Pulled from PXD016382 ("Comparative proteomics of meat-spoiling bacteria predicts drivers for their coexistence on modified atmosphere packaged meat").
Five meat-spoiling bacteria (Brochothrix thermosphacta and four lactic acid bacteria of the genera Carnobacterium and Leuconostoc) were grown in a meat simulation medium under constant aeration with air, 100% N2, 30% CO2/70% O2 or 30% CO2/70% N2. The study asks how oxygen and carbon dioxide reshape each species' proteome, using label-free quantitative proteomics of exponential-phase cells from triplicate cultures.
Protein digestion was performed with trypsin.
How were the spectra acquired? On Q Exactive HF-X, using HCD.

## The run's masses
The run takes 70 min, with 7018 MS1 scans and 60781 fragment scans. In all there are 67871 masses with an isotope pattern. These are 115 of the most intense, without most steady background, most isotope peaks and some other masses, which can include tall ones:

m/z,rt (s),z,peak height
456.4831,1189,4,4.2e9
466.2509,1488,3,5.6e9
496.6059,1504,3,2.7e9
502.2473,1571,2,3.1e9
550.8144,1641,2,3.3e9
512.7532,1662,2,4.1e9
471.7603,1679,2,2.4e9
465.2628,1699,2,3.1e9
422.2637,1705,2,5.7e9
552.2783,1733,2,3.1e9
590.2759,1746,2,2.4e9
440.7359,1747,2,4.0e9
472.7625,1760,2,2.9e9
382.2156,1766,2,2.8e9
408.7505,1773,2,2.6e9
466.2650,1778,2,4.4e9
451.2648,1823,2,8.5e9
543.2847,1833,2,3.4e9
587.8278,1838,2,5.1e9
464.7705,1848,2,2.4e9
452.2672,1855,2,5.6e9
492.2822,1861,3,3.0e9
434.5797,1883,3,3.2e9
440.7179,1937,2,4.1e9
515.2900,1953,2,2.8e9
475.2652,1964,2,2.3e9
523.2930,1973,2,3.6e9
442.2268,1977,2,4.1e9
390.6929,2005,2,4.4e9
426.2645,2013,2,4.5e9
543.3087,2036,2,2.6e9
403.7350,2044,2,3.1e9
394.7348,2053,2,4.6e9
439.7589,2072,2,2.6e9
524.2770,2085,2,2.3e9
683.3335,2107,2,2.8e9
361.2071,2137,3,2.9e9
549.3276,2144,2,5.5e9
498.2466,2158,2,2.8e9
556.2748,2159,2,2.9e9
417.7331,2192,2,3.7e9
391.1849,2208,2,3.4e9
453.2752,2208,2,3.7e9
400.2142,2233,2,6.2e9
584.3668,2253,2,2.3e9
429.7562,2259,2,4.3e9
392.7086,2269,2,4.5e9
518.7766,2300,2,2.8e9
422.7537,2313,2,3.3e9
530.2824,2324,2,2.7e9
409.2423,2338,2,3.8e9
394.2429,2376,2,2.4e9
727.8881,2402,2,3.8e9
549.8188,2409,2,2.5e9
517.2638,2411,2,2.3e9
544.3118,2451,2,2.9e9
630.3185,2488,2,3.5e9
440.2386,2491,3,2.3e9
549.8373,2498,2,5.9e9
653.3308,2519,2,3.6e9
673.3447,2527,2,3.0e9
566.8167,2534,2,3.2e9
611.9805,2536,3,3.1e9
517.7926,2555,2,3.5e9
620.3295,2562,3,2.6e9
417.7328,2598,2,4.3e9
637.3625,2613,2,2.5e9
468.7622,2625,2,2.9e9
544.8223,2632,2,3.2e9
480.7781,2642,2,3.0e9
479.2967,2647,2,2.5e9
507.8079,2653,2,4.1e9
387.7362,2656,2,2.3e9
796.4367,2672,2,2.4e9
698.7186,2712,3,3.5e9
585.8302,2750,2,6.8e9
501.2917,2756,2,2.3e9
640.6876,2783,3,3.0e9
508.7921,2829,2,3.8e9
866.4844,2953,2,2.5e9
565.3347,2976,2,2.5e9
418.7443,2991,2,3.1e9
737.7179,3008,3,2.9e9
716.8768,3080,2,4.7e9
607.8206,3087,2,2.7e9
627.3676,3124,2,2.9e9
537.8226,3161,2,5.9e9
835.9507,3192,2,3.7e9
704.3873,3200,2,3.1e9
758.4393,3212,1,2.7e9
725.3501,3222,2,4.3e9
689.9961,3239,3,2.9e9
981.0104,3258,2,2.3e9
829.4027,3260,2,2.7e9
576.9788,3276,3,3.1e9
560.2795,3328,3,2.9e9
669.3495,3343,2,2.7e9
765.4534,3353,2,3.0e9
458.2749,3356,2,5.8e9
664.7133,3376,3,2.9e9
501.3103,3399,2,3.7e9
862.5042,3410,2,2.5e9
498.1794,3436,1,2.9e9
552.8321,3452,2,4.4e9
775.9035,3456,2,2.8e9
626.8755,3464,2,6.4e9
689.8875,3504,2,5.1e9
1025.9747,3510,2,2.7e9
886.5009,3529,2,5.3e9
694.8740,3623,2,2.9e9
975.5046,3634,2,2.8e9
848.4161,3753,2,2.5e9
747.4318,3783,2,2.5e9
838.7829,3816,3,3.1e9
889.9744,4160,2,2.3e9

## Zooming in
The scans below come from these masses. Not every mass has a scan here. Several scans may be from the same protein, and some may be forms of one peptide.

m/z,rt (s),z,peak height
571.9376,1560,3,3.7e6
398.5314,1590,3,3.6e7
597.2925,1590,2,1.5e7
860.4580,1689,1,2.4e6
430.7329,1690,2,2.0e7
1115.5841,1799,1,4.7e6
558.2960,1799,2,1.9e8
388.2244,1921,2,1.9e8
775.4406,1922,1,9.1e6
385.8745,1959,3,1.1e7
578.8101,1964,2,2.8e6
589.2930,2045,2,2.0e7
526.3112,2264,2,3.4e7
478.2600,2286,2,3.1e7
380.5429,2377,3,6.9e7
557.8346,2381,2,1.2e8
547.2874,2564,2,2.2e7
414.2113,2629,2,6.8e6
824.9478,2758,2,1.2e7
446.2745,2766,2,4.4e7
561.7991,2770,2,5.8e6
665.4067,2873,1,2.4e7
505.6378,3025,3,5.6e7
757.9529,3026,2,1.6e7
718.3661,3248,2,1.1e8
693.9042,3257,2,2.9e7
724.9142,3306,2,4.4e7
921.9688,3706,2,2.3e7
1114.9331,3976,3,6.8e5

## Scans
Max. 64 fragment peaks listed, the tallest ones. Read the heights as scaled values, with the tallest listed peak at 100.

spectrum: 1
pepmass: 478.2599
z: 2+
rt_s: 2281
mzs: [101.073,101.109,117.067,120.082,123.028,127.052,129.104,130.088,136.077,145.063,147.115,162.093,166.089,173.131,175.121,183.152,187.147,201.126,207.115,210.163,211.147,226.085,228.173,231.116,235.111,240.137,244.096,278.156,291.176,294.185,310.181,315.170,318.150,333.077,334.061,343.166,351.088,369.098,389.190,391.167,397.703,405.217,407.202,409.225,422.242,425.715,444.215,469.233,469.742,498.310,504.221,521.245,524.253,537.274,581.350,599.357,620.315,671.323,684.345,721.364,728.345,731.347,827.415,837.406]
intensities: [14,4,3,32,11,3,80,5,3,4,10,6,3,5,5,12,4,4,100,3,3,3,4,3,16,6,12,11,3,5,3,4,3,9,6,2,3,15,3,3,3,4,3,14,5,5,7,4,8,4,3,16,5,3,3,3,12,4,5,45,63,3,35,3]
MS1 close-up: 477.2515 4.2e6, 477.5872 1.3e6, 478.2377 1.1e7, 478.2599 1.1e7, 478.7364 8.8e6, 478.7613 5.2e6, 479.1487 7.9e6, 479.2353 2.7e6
Ranking:
- KVGFDSFR (confidence 99%)
Marked peaks: 101.11 (a(1)) | 120.08 (imm(F)) | 175.12 (y(1)) | 210.16 (b(2)-H2O) | 211.15 (b(2)-NH3) | 228.17 (b(2)) | 409.23 (y(3)) | 469.74 (p-NH3++) | 524.25 (y(4)) | 671.32 (y(5)) | 728.35 (y(6)) | 827.42 (y(7))

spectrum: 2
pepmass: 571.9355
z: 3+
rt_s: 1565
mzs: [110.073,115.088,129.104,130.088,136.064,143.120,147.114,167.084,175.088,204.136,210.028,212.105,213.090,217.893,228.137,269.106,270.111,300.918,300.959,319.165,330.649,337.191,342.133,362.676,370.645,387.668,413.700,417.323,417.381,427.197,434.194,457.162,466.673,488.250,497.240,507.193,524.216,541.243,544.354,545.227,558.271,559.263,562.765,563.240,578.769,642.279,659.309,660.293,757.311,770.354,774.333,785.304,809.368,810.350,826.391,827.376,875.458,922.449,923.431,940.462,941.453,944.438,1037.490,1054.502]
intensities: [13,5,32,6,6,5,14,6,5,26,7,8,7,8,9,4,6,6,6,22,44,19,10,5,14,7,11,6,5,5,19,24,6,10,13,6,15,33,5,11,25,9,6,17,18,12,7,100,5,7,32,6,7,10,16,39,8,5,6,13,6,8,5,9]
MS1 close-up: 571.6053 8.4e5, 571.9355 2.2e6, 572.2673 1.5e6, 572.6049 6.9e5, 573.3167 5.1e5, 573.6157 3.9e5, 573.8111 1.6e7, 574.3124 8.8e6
Ranking: no reliable match

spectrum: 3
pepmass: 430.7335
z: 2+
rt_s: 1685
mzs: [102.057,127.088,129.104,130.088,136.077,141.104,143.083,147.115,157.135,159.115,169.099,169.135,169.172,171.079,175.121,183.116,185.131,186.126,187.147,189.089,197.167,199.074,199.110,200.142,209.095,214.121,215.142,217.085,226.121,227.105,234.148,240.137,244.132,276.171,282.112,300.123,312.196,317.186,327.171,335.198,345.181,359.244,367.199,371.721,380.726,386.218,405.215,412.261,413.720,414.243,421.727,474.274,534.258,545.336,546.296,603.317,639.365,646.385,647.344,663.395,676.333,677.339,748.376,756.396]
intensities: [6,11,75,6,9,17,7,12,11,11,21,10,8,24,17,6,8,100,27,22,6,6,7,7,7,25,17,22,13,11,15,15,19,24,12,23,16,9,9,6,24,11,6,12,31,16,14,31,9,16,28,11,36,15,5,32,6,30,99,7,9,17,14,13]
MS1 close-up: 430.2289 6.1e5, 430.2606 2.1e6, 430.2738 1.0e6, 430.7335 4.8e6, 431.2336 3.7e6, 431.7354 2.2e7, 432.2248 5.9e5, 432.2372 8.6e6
Ranking:
- NVIEETR (confidence 99%)
Marked peaks: 102.06 (imm(E)) | 175.12 (y(1)) | 186.13 (a(2)) | 214.12 (b(2)) | 276.17 (y(2)) | 405.22 (y(3)) | 421.73 (p-H2O++) | 534.26 (y(4)) | 647.34 (y(5))

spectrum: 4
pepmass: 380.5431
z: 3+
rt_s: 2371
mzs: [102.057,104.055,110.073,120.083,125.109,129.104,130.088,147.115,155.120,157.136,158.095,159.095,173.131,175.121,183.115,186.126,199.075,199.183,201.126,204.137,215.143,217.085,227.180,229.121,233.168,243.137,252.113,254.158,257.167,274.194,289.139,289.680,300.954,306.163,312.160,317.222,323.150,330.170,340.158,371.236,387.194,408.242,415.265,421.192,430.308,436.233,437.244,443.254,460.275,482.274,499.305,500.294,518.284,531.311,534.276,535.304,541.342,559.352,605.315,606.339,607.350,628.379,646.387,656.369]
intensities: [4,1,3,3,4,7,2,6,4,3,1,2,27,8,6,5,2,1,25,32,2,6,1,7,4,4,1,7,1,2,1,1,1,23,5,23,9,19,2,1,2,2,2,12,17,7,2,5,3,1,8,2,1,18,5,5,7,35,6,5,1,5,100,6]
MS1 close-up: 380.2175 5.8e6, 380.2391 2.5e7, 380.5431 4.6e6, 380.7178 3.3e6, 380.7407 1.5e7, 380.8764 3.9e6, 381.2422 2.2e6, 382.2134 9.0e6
Ranking:
- ANHIVALDMR (confidence 99%)
Marked peaks: 104.06 (imm(M)) | 110.07 (imm(H)) | 158.10 (a(2)) | 175.12 (y(1)) | 289.14 (y(2)-NH3) | 306.16 (y(2)) | 323.15 (b(3)) | 408.24 (a(4)) | 421.19 (y(3)) | 436.23 (b(4)) | 518.28 (b(5)-NH3) | 534.28 (y(4)) | 535.30 (b(5)) | 605.32 (y(5)) | 606.34 (b(6))

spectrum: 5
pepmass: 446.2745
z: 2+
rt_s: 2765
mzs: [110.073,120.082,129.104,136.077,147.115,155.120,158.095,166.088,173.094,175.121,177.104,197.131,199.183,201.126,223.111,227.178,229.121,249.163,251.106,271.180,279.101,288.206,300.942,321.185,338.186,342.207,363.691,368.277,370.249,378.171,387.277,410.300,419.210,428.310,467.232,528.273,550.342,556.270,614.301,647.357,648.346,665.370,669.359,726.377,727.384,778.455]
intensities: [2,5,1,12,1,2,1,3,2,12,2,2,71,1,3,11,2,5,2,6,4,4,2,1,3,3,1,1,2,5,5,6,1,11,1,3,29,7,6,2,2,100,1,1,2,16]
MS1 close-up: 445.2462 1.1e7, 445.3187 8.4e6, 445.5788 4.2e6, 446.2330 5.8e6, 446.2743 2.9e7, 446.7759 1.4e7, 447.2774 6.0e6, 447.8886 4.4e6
Ranking:
- LIDYVIR (confidence 99%)
Marked peaks: 136.08 (imm(Y)) | 158.10 (y(1)-NH3) | 175.12 (y(1)) | 199.18 (a(2)) | 201.13 (int. ID-CO) | 227.18 (b(2)) | 229.12 (int. ID) | 251.11 (int. DY-CO) | 271.18 (y(2)-NH3) | 279.10 (int. DY) | 288.21 (y(2)) | 342.21 (b(3)) | 370.25 (y(3)-NH3) | 378.17 (int. DYV) | 387.28 (y(3)) | 550.34 (y(4)) | 647.36 (y(5)-H2O) | 648.35 (y(5)-NH3) | 665.37 (y(5)) | 778.46 (y(6))

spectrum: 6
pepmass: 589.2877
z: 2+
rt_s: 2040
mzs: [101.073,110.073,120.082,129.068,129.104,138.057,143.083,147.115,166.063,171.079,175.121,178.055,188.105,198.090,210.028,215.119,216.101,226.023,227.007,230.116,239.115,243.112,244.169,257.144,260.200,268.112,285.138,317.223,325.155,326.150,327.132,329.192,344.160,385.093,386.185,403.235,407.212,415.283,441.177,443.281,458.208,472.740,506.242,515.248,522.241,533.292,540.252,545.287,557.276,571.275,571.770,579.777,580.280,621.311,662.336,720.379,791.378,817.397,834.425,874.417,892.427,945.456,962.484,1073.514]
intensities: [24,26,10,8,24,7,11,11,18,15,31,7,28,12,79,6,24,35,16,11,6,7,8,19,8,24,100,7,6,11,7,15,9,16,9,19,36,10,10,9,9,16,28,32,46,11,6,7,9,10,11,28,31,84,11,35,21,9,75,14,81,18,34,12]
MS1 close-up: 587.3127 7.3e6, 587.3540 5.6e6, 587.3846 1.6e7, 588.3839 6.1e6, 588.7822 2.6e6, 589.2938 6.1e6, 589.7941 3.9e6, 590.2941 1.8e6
Ranking:
- NTQNVVDTMR (confidence 90%)
Marked peaks: 101.07 (imm(Q)) | 175.12 (y(1)) | 188.11 (a(2)) | 198.09 (b(2)-H2O) | 216.10 (b(2)) | 326.15 (b(3)-H2O) | 327.13 (b(3)-NH3) | 344.16 (b(3)) | 407.21 (y(3)) | 441.18 (b(4)-NH3) | 458.21 (b(4)) | 472.74 (y(8)-H2O++) | 522.24 (y(4)) | 540.25 (b(5)-NH3) | 557.28 (b(5)) | 621.31 (y(5)) | 720.38 (y(6)) | 817.40 (y(7)-NH3) | 834.43 (y(7)) | 945.46 (y(8)-NH3) | 962.48 (y(8))
Likely co-fragmented peptide: FHTEEGFGPR [z=2] - 285.14 (b(2)) | 386.19 (b(3)) | 533.29 (y(5)) | 662.34 (y(6)) | 791.38 (y(7)) | 892.43 (y(8))

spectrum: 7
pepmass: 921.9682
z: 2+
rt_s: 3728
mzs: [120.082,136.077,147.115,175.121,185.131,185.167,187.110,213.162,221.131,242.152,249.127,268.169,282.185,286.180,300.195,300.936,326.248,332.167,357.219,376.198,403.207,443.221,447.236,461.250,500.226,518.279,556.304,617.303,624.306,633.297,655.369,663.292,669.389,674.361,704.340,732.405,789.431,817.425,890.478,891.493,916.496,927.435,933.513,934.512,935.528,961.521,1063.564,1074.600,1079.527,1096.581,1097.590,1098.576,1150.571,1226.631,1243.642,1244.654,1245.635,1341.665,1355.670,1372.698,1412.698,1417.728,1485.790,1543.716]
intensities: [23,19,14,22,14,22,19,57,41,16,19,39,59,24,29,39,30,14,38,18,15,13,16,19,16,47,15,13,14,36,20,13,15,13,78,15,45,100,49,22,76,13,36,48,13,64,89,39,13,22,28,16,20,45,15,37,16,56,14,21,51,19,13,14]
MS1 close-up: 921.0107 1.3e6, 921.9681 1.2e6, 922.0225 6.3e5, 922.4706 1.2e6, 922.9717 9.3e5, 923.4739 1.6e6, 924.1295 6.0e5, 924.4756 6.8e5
Ranking:
- VSLMADYFVIADAASNR (confidence 99%)
Marked peaks: 120.08 (imm(F)) | 136.08 (imm(Y)) | 175.12 (y(1)) | 185.13 (int. IA) | 185.17 (int. VI-CO) | 187.11 (b(2)) | 213.16 (int. VI) | 282.19 (b(3)-H2O) | 300.20 (b(3)) | 332.17 (int. SLM) | 376.20 (y(3)) | 403.21 (int. SLMA) | 447.24 (y(4)) | 518.28 (y(5)) | 617.30 (b(6)) | 633.30 (y(6)) | 704.34 (y(7)) | 817.43 (y(8)) | 916.50 (y(9)) | 927.44 (b(8)) | 1063.56 (y(10)) | 1226.63 (y(11)) | 1341.67 (y(12)) | 1412.70 (y(13))

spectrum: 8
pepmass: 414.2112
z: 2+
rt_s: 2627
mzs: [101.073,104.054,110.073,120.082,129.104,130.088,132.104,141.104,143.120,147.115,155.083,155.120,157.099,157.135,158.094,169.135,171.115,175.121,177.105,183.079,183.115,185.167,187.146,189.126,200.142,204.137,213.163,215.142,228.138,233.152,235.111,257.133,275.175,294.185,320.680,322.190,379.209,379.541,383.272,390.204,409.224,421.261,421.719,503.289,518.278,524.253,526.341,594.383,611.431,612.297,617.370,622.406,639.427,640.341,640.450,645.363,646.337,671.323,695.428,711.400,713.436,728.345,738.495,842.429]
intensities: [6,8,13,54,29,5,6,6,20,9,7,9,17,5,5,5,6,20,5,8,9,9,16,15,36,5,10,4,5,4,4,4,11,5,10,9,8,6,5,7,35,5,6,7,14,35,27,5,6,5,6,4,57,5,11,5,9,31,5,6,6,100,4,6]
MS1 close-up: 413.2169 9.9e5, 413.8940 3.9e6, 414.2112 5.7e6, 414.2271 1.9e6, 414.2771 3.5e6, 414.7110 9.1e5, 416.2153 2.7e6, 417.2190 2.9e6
Compared with scan 1, this peptide measures about 128.10 Da lighter. Shared peaks include that scan's y(1), y(3), y(4), y(5) and y(6).
Ranking:
- VGFDSFR (confidence 99%)
Marked peaks: 120.08 (imm(F)) | 129.10 (a(2)) | 157.10 (b(2)) | 158.09 (y(1)-NH3) | 175.12 (y(1)) | 235.11 (int. SF) | 322.19 (y(2)) | 409.22 (y(3)) | 524.25 (y(4)) | 671.32 (y(5)) | 728.35 (y(6))
Likely co-fragmented peptide: NIGIMAHIDAGK [z=3] - 147.12 (y(1)) | 204.14 (y(2)) | 228.14 (b(2)) | 275.18 (y(3)) | 390.20 (y(4)) | 503.29 (y(5)) | 842.43 (y(8))

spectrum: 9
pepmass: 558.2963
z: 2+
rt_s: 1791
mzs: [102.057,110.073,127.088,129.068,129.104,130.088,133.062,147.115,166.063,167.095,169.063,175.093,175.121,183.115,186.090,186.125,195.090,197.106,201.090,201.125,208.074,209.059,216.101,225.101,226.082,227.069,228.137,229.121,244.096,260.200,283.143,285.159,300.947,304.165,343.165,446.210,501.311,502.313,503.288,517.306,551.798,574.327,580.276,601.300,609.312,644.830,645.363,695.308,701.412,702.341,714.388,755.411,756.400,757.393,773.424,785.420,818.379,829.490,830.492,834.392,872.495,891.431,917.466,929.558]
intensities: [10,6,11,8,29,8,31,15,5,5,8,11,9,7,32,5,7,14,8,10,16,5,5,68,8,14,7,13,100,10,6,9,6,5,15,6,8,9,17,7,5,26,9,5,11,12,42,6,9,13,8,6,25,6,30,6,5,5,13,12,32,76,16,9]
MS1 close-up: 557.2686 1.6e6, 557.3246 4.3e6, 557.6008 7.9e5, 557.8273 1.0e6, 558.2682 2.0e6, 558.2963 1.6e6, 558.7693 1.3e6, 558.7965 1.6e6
Ranking:
- DQVQAAGGEIK (confidence 99%)
Marked peaks: 102.06 (imm(E)) | 129.10 (y(1)-H2O) | 130.09 (y(1)-NH3) | 147.12 (y(1)) | 186.09 (int. AGG) | 216.10 (a(2)) | 226.08 (b(2)-H2O) | 227.07 (b(2)-NH3) | 244.10 (b(2)) | 260.20 (y(2)) | 343.17 (b(3)) | 503.29 (y(5)) | 574.33 (y(6)) | 645.36 (y(7)) | 755.41 (y(8)-H2O) | 756.40 (y(8)-NH3) | 773.42 (y(8)) | 872.50 (y(9))

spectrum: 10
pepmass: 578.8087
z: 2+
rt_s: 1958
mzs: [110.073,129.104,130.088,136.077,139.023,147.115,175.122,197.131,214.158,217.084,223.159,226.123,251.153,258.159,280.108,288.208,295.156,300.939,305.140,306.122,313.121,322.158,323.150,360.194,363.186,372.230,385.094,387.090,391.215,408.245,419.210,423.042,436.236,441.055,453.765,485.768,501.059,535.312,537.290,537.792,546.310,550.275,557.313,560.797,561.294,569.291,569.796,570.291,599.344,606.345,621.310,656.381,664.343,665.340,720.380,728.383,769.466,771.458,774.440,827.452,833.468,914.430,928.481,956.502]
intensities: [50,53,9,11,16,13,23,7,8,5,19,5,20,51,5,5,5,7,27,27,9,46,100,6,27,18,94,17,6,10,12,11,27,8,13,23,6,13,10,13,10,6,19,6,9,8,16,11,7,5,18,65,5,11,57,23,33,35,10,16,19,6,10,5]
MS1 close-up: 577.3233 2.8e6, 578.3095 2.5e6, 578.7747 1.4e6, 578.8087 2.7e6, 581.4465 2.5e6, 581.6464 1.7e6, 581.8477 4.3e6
Ranking:
- ANHIVALDM(ox)R with an M+1 precursor (confidence 99%)
Marked peaks: 110.07 (imm(H)) | 175.12 (y(1)) | 258.16 (y(2)-CH4SO) | 295.16 (a(3)) | 305.14 (b(3)-H2O) | 306.12 (b(3)-NH3) | 322.16 (y(2)) | 323.15 (b(3)) | 419.21 (b(4)-NH3) | 436.24 (b(4)) | 453.77 (y(8)-CH4SO++) | 485.77 (y(8)++) | 535.31 (b(5)) | 546.31 (p-CH4SO++) | 550.28 (y(4)) | 557.31 (y(5)-CH4SO) | 569.80 (p-NH3++) | 606.35 (b(6)) | 621.31 (y(5)) | 656.38 (y(6)-CH4SO) | 720.38 (y(6)) | 769.47 (y(7)-CH4SO) | 833.47 (y(7))

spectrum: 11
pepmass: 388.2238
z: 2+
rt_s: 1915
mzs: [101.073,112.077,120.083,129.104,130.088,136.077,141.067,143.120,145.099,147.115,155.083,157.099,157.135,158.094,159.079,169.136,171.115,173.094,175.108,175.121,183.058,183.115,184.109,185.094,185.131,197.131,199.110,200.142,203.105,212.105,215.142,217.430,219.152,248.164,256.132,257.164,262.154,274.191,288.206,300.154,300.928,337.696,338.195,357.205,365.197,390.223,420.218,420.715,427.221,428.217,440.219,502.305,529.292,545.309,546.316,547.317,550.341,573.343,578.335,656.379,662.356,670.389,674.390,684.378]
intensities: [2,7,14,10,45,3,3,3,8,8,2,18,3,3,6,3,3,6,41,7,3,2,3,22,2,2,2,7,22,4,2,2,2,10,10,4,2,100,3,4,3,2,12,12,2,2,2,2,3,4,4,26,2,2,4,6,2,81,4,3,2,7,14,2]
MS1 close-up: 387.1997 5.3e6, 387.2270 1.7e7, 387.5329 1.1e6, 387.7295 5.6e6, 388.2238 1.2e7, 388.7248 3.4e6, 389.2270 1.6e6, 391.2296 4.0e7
Ranking:
- TTALDVR (confidence 98%)
Marked peaks: 145.10 (int. TA-CO) | 155.08 (int. TA-H2O) | 157.14 (int. AL-CO) | 158.09 (y(1)-NH3) | 173.09 (int. TA) | 175.11 (a(2)) | 175.12 (y(1)) | 185.09 (b(2)-H2O) | 185.13 (int. AL) | 203.11 (b(2)) | 256.13 (b(3)-H2O) | 257.16 (y(2)-NH3) | 274.19 (y(2)) | 337.70 (y(6)++) | 502.31 (y(4)) | 573.34 (y(5)) | 656.38 (y(6)-H2O) | 674.39 (y(6))

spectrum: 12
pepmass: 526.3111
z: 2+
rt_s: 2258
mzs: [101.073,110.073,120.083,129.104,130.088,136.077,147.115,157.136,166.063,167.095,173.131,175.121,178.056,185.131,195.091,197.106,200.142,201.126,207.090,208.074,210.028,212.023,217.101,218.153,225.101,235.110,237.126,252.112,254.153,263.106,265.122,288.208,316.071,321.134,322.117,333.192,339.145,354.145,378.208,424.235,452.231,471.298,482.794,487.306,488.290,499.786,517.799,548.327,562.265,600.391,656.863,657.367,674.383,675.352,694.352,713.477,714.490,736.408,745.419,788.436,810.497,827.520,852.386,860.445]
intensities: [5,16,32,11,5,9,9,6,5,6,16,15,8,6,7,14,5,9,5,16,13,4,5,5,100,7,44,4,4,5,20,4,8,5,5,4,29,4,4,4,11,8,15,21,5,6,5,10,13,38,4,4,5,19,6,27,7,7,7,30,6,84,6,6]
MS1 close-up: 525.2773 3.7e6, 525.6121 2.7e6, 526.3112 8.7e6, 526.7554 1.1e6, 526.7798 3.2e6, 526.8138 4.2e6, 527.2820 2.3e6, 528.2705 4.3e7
Ranking:
- SHNIIAQLR (confidence 99%)
Marked peaks: 101.07 (imm(Q)) | 110.07 (imm(H)) | 157.14 (int. IA-CO) | 175.12 (y(1)) | 185.13 (int. IA) | 197.11 (a(2)) | 207.09 (b(2)-H2O) | 225.10 (b(2)) | 252.11 (int. HN) | 288.21 (y(2)) | 321.13 (b(3)-H2O) | 322.12 (b(3)-NH3) | 339.15 (b(3)) | 424.24 (a(4)) | 452.23 (b(4)) | 482.79 (y(8)++) | 487.31 (y(4)) | 517.80 (p-NH3++) | 600.39 (y(5)) | 713.48 (y(6)) | 810.50 (y(7)-NH3) | 827.52 (y(7))
Likely co-fragmented peptide: TYLINDASR [z=2] - 265.12 (b(2)) | 333.19 (y(3)) | 378.21 (b(3)) | 562.27 (y(5)) | 675.35 (y(6)) | 788.44 (y(7))

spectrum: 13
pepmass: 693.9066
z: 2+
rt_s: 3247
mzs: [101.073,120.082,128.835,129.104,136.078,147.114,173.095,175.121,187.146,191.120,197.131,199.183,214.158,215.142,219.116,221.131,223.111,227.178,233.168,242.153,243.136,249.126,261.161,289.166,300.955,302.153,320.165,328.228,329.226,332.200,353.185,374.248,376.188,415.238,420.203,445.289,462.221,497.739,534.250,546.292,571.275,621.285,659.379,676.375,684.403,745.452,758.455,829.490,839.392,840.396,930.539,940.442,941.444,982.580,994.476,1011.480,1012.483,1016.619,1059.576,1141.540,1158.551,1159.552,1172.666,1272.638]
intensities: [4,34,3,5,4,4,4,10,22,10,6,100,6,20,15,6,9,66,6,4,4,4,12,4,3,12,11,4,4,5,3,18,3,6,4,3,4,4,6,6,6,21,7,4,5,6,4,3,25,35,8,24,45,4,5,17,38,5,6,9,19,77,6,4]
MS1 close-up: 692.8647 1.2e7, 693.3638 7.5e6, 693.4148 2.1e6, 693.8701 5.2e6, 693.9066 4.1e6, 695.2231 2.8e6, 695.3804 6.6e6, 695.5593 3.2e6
Ranking:
- TLLETAVIAVDNK (confidence 90%)
Marked peaks: 129.10 (y(1)-H2O) | 147.11 (y(1)) | 187.15 (a(2)) | 197.13 (b(2)-H2O) | 215.14 (b(2)) | 261.16 (y(2)) | 328.23 (b(3)) | 376.19 (y(3)) | 546.29 (y(5)) | 659.38 (y(6)) | 758.46 (y(7)) | 829.49 (y(8)) | 930.54 (y(9)) | 1059.58 (y(10)) | 1172.67 (y(11))
Likely co-fragmented peptide: IIFATFASNMNR [z=2] - 175.12 (y(1)) | 227.18 (b(2)) | 289.17 (y(2)) | 374.25 (b(3)) | 445.29 (b(4)) | 534.25 (y(4)) | 621.29 (y(5)) | 839.39 (y(7)) | 940.44 (y(8)) | 1011.48 (y(9)) | 1158.55 (y(10))

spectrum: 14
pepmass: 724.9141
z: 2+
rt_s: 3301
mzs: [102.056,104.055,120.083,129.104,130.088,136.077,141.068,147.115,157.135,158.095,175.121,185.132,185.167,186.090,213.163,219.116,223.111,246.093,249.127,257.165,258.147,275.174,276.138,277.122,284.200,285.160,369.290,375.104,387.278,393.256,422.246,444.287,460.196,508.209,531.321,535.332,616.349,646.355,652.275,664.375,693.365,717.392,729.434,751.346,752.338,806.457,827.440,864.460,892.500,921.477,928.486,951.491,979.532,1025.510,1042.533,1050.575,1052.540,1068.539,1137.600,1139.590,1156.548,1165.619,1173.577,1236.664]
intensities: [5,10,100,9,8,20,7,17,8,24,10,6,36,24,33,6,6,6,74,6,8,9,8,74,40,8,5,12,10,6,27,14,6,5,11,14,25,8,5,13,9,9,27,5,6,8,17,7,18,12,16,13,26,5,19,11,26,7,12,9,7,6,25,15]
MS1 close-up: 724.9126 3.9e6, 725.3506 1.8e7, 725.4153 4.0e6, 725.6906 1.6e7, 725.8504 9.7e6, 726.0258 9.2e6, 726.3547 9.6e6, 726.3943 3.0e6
Ranking:
- VIAITSFADSPLSK (confidence 99%)
Marked peaks: 120.08 (imm(F)) | 129.10 (y(1)-H2O) | 130.09 (y(1)-NH3) | 147.12 (y(1)) | 185.17 (a(2)) | 213.16 (b(2)) | 284.20 (b(3)) | 444.29 (y(4)) | 531.32 (y(5)) | 646.36 (y(6)) | 717.39 (y(7)) | 864.46 (y(8)) | 951.49 (y(9)) | 1052.54 (y(10)) | 1165.62 (y(11)) | 1236.66 (y(12))
Likely co-fragmented peptide: FEMNTYEIFQK [z=2] - 275.17 (y(2)) | 277.12 (b(2)) | 422.25 (y(3)) | 535.33 (y(4)) | 664.38 (y(5)) | 827.44 (y(6)) | 928.49 (y(7)) | 1042.53 (y(8)) | 1173.58 (y(9))

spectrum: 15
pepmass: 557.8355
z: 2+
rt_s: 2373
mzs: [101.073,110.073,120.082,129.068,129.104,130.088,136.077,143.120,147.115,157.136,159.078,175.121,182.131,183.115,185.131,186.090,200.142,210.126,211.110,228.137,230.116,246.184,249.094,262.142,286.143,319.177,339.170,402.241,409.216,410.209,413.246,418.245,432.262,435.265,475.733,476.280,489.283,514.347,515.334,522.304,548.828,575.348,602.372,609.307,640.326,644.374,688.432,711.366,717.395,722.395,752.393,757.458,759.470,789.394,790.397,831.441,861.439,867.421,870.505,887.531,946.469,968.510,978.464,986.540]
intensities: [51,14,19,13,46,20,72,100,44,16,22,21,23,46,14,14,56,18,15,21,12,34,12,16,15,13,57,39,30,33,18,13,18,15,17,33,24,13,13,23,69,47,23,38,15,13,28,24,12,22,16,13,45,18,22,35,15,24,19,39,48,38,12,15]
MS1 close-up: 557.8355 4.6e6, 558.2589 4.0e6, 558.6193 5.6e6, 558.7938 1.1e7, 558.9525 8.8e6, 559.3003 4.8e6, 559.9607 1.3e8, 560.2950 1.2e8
Ranking:
- QVQAIVTEVK (confidence 99%)
Marked peaks: 101.07 (a(1)) | 129.10 (y(1)-H2O) | 130.09 (y(1)-NH3) | 147.12 (y(1)) | 200.14 (a(2)) | 210.13 (b(2)-H2O) | 211.11 (b(2)-NH3) | 228.14 (b(2)) | 246.18 (y(2)) | 339.17 (b(3)-NH3) | 410.21 (b(4)-NH3) | 435.27 (y(8)-H2O++) | 476.28 (y(4)) | 548.83 (p-H2O++) | 575.35 (y(5)) | 688.43 (y(6)) | 759.47 (y(7)) | 870.51 (y(8)-NH3) | 887.53 (y(8))
Likely co-fragmented peptide: HIDTAAIYGNEASVGR [z=3] - 175.12 (y(1)) | 418.25 (y(4)) | 489.28 (y(5)) | 609.31 (b(6)) | 722.40 (b(7)) | 789.39 (y(8))

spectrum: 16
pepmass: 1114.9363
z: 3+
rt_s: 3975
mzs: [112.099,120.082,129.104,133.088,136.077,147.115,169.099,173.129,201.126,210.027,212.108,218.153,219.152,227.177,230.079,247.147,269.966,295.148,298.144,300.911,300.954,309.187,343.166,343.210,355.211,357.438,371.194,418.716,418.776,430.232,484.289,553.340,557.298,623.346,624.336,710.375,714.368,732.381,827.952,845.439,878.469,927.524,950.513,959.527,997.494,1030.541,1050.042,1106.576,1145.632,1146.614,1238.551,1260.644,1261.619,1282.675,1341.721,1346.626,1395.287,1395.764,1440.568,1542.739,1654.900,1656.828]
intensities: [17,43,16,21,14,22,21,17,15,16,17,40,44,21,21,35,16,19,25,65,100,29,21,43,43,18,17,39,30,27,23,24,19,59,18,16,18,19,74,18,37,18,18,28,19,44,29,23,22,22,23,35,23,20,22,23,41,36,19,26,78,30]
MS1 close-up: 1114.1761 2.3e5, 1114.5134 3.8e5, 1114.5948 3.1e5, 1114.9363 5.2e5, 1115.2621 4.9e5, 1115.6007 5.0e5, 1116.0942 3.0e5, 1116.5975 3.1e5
Ranking:
- VFAGATNALNATINNLTPALLDDASQYLIHAK with an M+2 precursor (confidence 45%)
- VFAGATNALNATINN(deam)LTPALLDDASQYLIHAK with an M+1 precursor (confidence 20%)
- VFAGATNALNATIN(deam)NLTPALLDDASQYLIHAK with an M+1 precursor (confidence 20%)
The 1 Da shift has two readings: isotope or deamidation.
Marked peaks (top candidate): 120.08 (imm(F)) | 129.10 (y(1)-H2O) | 136.08 (imm(Y)) | 147.12 (y(1)) | 201.13 (y(2)-NH3) | 218.15 (y(2)) | 219.15 (a(2)) | 247.15 (b(2)) | 355.21 (y(3)) | 714.37 (b(8)-H2O) | 732.38 (b(8)) | 827.95 (y(15)++) | 845.44 (b(9)) | 878.47 (y(16)++) | 959.53 (y(8)) | 1030.54 (b(11)) | 1260.64 (y(11)) | 1654.90 (y(15))

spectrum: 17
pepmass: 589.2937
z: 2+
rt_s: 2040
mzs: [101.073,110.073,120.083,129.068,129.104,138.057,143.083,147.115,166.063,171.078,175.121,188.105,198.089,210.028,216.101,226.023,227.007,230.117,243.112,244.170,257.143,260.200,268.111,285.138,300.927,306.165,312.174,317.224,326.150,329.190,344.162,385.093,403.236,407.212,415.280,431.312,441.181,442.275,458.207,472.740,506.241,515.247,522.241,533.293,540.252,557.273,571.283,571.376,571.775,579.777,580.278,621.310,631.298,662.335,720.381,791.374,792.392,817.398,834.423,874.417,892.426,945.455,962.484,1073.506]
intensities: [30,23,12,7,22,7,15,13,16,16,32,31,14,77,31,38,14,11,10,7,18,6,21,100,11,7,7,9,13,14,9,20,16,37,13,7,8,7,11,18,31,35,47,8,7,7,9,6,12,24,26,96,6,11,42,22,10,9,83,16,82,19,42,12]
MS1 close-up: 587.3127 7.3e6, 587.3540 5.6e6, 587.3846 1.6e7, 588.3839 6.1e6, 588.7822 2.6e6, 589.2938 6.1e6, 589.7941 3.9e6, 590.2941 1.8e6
Same precursor as scan 6 and at about the same time. The peaks in common include that scan's b(5), y(1), y(3), y(4), y(5), y(6), y(7) and y(8).
Ranking:
- NTQNVVDTMR (confidence 99%)
Marked peaks: 101.07 (imm(Q)) | 175.12 (y(1)) | 188.11 (a(2)) | 198.09 (b(2)-H2O) | 216.10 (b(2)) | 230.12 (int. TQ) | 243.11 (int. QN) | 306.17 (y(2)) | 326.15 (b(3)-H2O) | 344.16 (b(3)) | 407.21 (y(3)) | 441.18 (b(4)-NH3) | 458.21 (b(4)) | 472.74 (y(8)-H2O++) | 522.24 (y(4)) | 540.25 (b(5)-NH3) | 557.27 (b(5)) | 621.31 (y(5)) | 720.38 (y(6)) | 817.40 (y(7)-NH3) | 834.42 (y(7)) | 945.46 (y(8)-NH3) | 962.48 (y(8))
Likely co-fragmented peptide: FHTEEGFGPR [z=2] - 285.14 (b(2)) | 533.29 (y(5)) | 662.34 (y(6)) | 791.37 (y(7)) | 892.43 (y(8))

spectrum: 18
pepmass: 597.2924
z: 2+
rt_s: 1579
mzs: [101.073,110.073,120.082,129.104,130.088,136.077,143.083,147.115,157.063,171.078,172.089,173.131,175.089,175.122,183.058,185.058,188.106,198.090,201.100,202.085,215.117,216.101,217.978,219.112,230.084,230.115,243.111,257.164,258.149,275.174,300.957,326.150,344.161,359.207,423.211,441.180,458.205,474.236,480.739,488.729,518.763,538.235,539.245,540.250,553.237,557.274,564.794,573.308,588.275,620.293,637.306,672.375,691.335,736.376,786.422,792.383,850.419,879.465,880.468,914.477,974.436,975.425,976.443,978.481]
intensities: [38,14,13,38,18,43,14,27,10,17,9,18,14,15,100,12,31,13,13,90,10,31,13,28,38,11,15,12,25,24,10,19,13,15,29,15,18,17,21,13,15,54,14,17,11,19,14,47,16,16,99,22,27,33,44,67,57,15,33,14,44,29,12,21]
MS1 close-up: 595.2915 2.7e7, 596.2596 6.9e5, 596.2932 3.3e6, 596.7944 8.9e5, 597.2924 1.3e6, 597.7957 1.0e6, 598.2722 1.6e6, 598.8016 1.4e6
Against scan 17, the neutral mass is about 16.00 Da heavier. The peaks in common include that scan's b(2), b(3), b(4), b(5) and y(1). Moved by the same mass: scan 17's y(3) to 423.21, y(4) to 538.24, y(5) to 637.31, y(6) to 736.38, y(7) to 850.42.
Ranking:
- NTQNVVDTM(ox)R (confidence 99%)
Marked peaks: 101.07 (imm(Q)) | 175.12 (y(1)) | 188.11 (a(2)) | 198.09 (b(2)-H2O) | 216.10 (b(2)) | 326.15 (b(3)-H2O) | 344.16 (b(3)) | 359.21 (y(3)-CH4SO) | 423.21 (y(3)) | 441.18 (b(4)-NH3) | 458.21 (b(4)) | 474.24 (y(4)-CH4SO) | 480.74 (y(8)-H2O++) | 538.24 (y(4)) | 540.25 (b(5)-NH3) | 557.27 (b(5)) | 573.31 (y(5)-CH4SO) | 637.31 (y(5)) | 672.38 (y(6)-CH4SO) | 736.38 (y(6)) | 786.42 (y(7)-CH4SO) | 850.42 (y(7)) | 914.48 (y(8)-CH4SO) | 978.48 (y(8))

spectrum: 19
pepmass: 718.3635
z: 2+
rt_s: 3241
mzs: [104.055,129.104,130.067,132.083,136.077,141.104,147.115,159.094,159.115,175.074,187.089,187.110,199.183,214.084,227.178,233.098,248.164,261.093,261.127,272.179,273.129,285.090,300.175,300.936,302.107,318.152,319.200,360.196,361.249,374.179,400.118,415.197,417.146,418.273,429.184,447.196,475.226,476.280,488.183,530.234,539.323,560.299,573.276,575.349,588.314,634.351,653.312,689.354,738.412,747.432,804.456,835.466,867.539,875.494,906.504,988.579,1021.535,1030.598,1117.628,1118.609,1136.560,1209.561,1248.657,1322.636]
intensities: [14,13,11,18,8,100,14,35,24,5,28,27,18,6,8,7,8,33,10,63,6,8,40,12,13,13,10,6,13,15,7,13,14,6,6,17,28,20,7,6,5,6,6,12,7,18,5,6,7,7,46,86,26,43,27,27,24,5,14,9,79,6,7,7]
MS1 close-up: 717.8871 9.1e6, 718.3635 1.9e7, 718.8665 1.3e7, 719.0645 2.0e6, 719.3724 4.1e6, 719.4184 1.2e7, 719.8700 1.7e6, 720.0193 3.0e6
Ranking:
- LWDDAPYVDLTK (confidence 90%)
Marked peaks: 129.10 (y(1)-H2O) | 136.08 (imm(Y)) | 147.12 (y(1)) | 159.09 (imm(W)) | 248.16 (y(2)) | 272.18 (a(2)) | 300.18 (b(2)) | 360.20 (int. PYV) | 361.25 (y(3)) | 417.15 (int. WDD) | 475.23 (int. PYVD) | 476.28 (y(4)) | 488.18 (int. WDDA) | 530.23 (b(4)) | 575.35 (y(5)) | 588.31 (int. PYVDL) | 653.31 (y(11)-NH3++) | 738.41 (y(6)) | 835.47 (y(7)) | 906.50 (y(8)) | 1021.54 (y(9)) | 1136.56 (y(10)) | 1322.64 (y(11))
Likely co-fragmented peptide: SVMELAGITDVTAK [z=2] - 187.11 (b(2)) | 318.15 (b(3)) | 319.20 (y(3)) | 418.27 (y(4)) | 447.20 (b(4)) | 634.35 (y(6)) | 747.43 (y(7)) | 804.46 (y(8)) | 875.49 (y(9)) | 988.58 (y(10)) | 1117.63 (y(11))

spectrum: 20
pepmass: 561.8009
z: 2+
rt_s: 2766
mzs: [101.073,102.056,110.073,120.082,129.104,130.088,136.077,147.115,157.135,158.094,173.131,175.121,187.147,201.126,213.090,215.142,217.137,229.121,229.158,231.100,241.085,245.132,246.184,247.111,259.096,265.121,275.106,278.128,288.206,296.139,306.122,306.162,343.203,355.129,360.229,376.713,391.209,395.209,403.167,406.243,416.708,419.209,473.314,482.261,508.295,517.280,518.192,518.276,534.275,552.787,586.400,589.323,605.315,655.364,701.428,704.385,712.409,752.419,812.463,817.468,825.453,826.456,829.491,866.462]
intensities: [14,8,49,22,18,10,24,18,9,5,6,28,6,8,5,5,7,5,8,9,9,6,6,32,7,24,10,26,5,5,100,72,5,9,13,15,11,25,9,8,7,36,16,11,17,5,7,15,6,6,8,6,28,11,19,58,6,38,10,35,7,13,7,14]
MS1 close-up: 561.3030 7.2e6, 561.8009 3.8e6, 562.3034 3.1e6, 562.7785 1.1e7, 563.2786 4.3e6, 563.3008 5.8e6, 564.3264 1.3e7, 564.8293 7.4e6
Against scan 4, this peptide measures about 17.02 Da lighter. Recurring here: scan 4's y(1), y(2), y(4) and y(5). Moved by the same mass: scan 4's b(3) to 306.12, b(4) to 419.21, b(5) to 518.28.
Ranking:
- AN(-nh3)HIVALDMR (confidence 70%)
Marked peaks: 110.07 (imm(H)) | 158.09 (y(1)-NH3) | 175.12 (y(1)) | 201.13 (int. LD-CO) | 229.12 (int. LD) | 278.13 (a(3)) | 306.12 (b(3)) | 306.16 (y(2)) | 419.21 (b(4)) | 518.28 (b(5)) | 534.28 (y(4)) | 552.79 (p-H2O++) | 605.32 (y(5)) | 704.39 (y(6)) | 817.47 (y(7))

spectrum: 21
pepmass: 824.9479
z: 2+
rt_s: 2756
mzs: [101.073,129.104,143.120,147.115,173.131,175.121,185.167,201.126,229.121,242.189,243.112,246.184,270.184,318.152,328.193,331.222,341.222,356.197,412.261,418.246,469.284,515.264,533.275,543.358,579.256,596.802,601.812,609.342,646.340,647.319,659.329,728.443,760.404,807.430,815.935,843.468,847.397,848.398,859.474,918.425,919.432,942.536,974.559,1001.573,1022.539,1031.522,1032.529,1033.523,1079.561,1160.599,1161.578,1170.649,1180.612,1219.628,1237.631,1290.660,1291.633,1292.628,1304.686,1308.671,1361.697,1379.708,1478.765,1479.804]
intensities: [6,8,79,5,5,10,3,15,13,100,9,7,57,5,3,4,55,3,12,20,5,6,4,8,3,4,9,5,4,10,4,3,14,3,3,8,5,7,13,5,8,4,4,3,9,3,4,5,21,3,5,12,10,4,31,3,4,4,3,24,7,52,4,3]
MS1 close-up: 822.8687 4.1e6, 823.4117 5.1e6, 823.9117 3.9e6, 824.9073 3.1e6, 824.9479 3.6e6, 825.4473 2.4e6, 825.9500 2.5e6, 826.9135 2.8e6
Ranking: not identified

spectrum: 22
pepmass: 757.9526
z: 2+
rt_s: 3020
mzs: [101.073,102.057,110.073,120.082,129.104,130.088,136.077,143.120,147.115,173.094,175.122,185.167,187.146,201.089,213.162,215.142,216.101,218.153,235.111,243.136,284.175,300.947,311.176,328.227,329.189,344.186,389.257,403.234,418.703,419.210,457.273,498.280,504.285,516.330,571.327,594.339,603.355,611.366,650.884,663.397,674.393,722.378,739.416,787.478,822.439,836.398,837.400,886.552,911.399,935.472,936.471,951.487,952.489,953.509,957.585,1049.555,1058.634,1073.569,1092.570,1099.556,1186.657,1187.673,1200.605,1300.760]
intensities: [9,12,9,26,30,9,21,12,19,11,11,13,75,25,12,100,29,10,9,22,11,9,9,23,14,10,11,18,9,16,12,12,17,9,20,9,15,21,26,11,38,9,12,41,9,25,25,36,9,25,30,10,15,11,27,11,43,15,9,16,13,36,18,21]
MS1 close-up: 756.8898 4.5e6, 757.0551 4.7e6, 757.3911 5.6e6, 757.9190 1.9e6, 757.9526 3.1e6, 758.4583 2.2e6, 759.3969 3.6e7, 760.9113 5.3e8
Relative to scan 13, this peptide measures about 128.09 Da heavier. Shared peaks include that scan's b(2), b(3) and y(1). Moved by the same mass: scan 13's y(2) to 389.26 (y(3) here), y(3) to 504.29 (y(4) here), y(5) to 674.39 (y(6) here), y(6) to 787.48 (y(7) here), y(7) to 886.55 (y(8) here).
Ranking:
- TLLETAVIAVDNKK (confidence 99%)
Marked peaks: 102.06 (imm(E)) | 129.10 (y(1)-H2O) | 130.09 (y(1)-NH3) | 147.12 (y(1)) | 173.09 (int. TA) | 185.17 (int. VI-CO) | 187.15 (a(2)) | 213.16 (int. VI) | 215.14 (b(2)) | 243.14 (int. LE) | 328.23 (b(3)) | 344.19 (int. LET) | 389.26 (y(3)) | 457.27 (b(4)) | 504.29 (y(4)) | 594.34 (y(11)++) | 603.36 (y(5)) | 650.88 (y(12)++) | 674.39 (y(6)) | 787.48 (y(7)) | 886.55 (y(8)) | 957.59 (y(9)) | 1058.63 (y(10)) | 1187.67 (y(11)) | 1300.76 (y(12))

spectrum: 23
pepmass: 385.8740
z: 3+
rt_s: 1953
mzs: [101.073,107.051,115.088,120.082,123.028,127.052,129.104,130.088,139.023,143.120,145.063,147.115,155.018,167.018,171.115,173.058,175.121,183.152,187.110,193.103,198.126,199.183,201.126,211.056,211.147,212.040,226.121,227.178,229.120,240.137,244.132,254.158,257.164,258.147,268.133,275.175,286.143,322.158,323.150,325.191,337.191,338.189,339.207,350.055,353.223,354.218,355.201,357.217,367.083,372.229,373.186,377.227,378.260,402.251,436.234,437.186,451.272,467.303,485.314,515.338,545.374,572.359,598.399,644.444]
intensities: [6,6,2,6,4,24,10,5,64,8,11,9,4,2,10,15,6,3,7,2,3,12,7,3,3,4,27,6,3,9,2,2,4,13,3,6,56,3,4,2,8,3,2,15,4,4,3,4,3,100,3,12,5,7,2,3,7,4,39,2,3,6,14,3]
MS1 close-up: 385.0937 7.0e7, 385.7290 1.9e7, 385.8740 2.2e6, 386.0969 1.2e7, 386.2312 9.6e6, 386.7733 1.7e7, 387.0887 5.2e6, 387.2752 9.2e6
Compared with scan 4, the neutral mass is about 15.99 Da heavier. Recurring here: that scan's b(3), b(4) and y(1). Shifted by that mass: that scan's y(2) to 322.16, y(3) to 437.19.
Ranking:
- ANHIVALDM(ox)R (confidence 90%)
Marked peaks: 175.12 (y(1)) | 322.16 (y(2)) | 323.15 (b(3)) | 373.19 (y(3)-CH4SO) | 436.23 (b(4)) | 437.19 (y(3))
Likely co-fragmented peptide: GDILPQK [z=2] - 147.12 (y(1)) | 173.06 (b(2)) | 275.18 (y(2)) | 286.14 (b(3)) | 372.23 (y(3)) | 485.31 (y(4)) | 598.40 (y(5))

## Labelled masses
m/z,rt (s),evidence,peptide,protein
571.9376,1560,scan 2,unlabelled,-
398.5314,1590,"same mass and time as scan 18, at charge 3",NTQNVVDTM(ox)R,MurR/RpiR family transcriptional regulator (A0AB35G006)
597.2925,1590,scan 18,NTQNVVDTM(ox)R,MurR/RpiR family transcriptional regulator (A0AB35G006)
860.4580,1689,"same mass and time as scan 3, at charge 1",NVIEETR,MurR/RpiR family transcriptional regulator (A0AB35G006)
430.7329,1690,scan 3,NVIEETR,MurR/RpiR family transcriptional regulator (A0AB35G006)
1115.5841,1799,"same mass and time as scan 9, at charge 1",DQVQAAGGEIK,rsfS
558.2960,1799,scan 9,DQVQAAGGEIK,rsfS
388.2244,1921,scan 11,TTALDVR,rsfS
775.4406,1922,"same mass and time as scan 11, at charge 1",TTALDVR,rsfS
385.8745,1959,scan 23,ANHIVALDM(ox)R,rsfS
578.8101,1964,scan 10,ANHIVALDM(ox)R with an M+1 precursor,rsfS
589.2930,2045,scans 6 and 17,NTQNVVDTMR,MurR/RpiR family transcriptional regulator (A0AB35G006)
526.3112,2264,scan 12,SHNIIAQLR,MurR/RpiR family transcriptional regulator (A0AB35G006)
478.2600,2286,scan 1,KVGFDSFR,MurR/RpiR family transcriptional regulator (A0AB35G006)
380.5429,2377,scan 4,ANHIVALDMR,rsfS
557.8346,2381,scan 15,QVQAIVTEVK,rsfS
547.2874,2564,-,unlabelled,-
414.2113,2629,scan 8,VGFDSFR,MurR/RpiR family transcriptional regulator (A0AB35G006)
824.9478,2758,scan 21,unlabelled,-
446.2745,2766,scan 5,LIDYVIR,MurR/RpiR family transcriptional regulator (A0AB35G006)
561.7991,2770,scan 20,AN(-nh3)HIVALDMR (uncertain),"rsfS, if the peptide is right"
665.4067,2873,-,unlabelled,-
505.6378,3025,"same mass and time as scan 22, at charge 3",TLLETAVIAVDNKK,rsfS
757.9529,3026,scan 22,TLLETAVIAVDNKK,rsfS
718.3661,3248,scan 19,LWDDAPYVDLTK,rsfS
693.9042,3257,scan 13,TLLETAVIAVDNK,rsfS
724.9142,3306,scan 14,VIAITSFADSPLSK,MurR/RpiR family transcriptional regulator (A0AB35G006)
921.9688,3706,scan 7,VSLMADYFVIADAASNR,rsfS
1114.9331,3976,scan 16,VFAGATNALNATINNLTPALLDDASQYLIHAK with an M+2 precursor (uncertain),MurR/RpiR family transcriptional regulator (A0AB35G006)

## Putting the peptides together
- Scans 1, 3, 5, 6, 8, 12, 14, 16, 17 and 18: 8 peptides of MurR/RpiR family transcriptional regulator (KII88_07035, A0AB35G006). These scans cover residues 2-10, 23-29, 59-66, 100-131, 207-220 and 264-280 of its 282 residues.
- Scans 4, 7, 9, 10, 11, 13, 15, 19, 22 and 23: 8 peptides of Ribosomal silencing factor RsfS (rsfS, A0AB35FXC9). These scans cover residues 2-32, 34-71 and 107-118 of its 123 residues. Scan 20 may belong here too.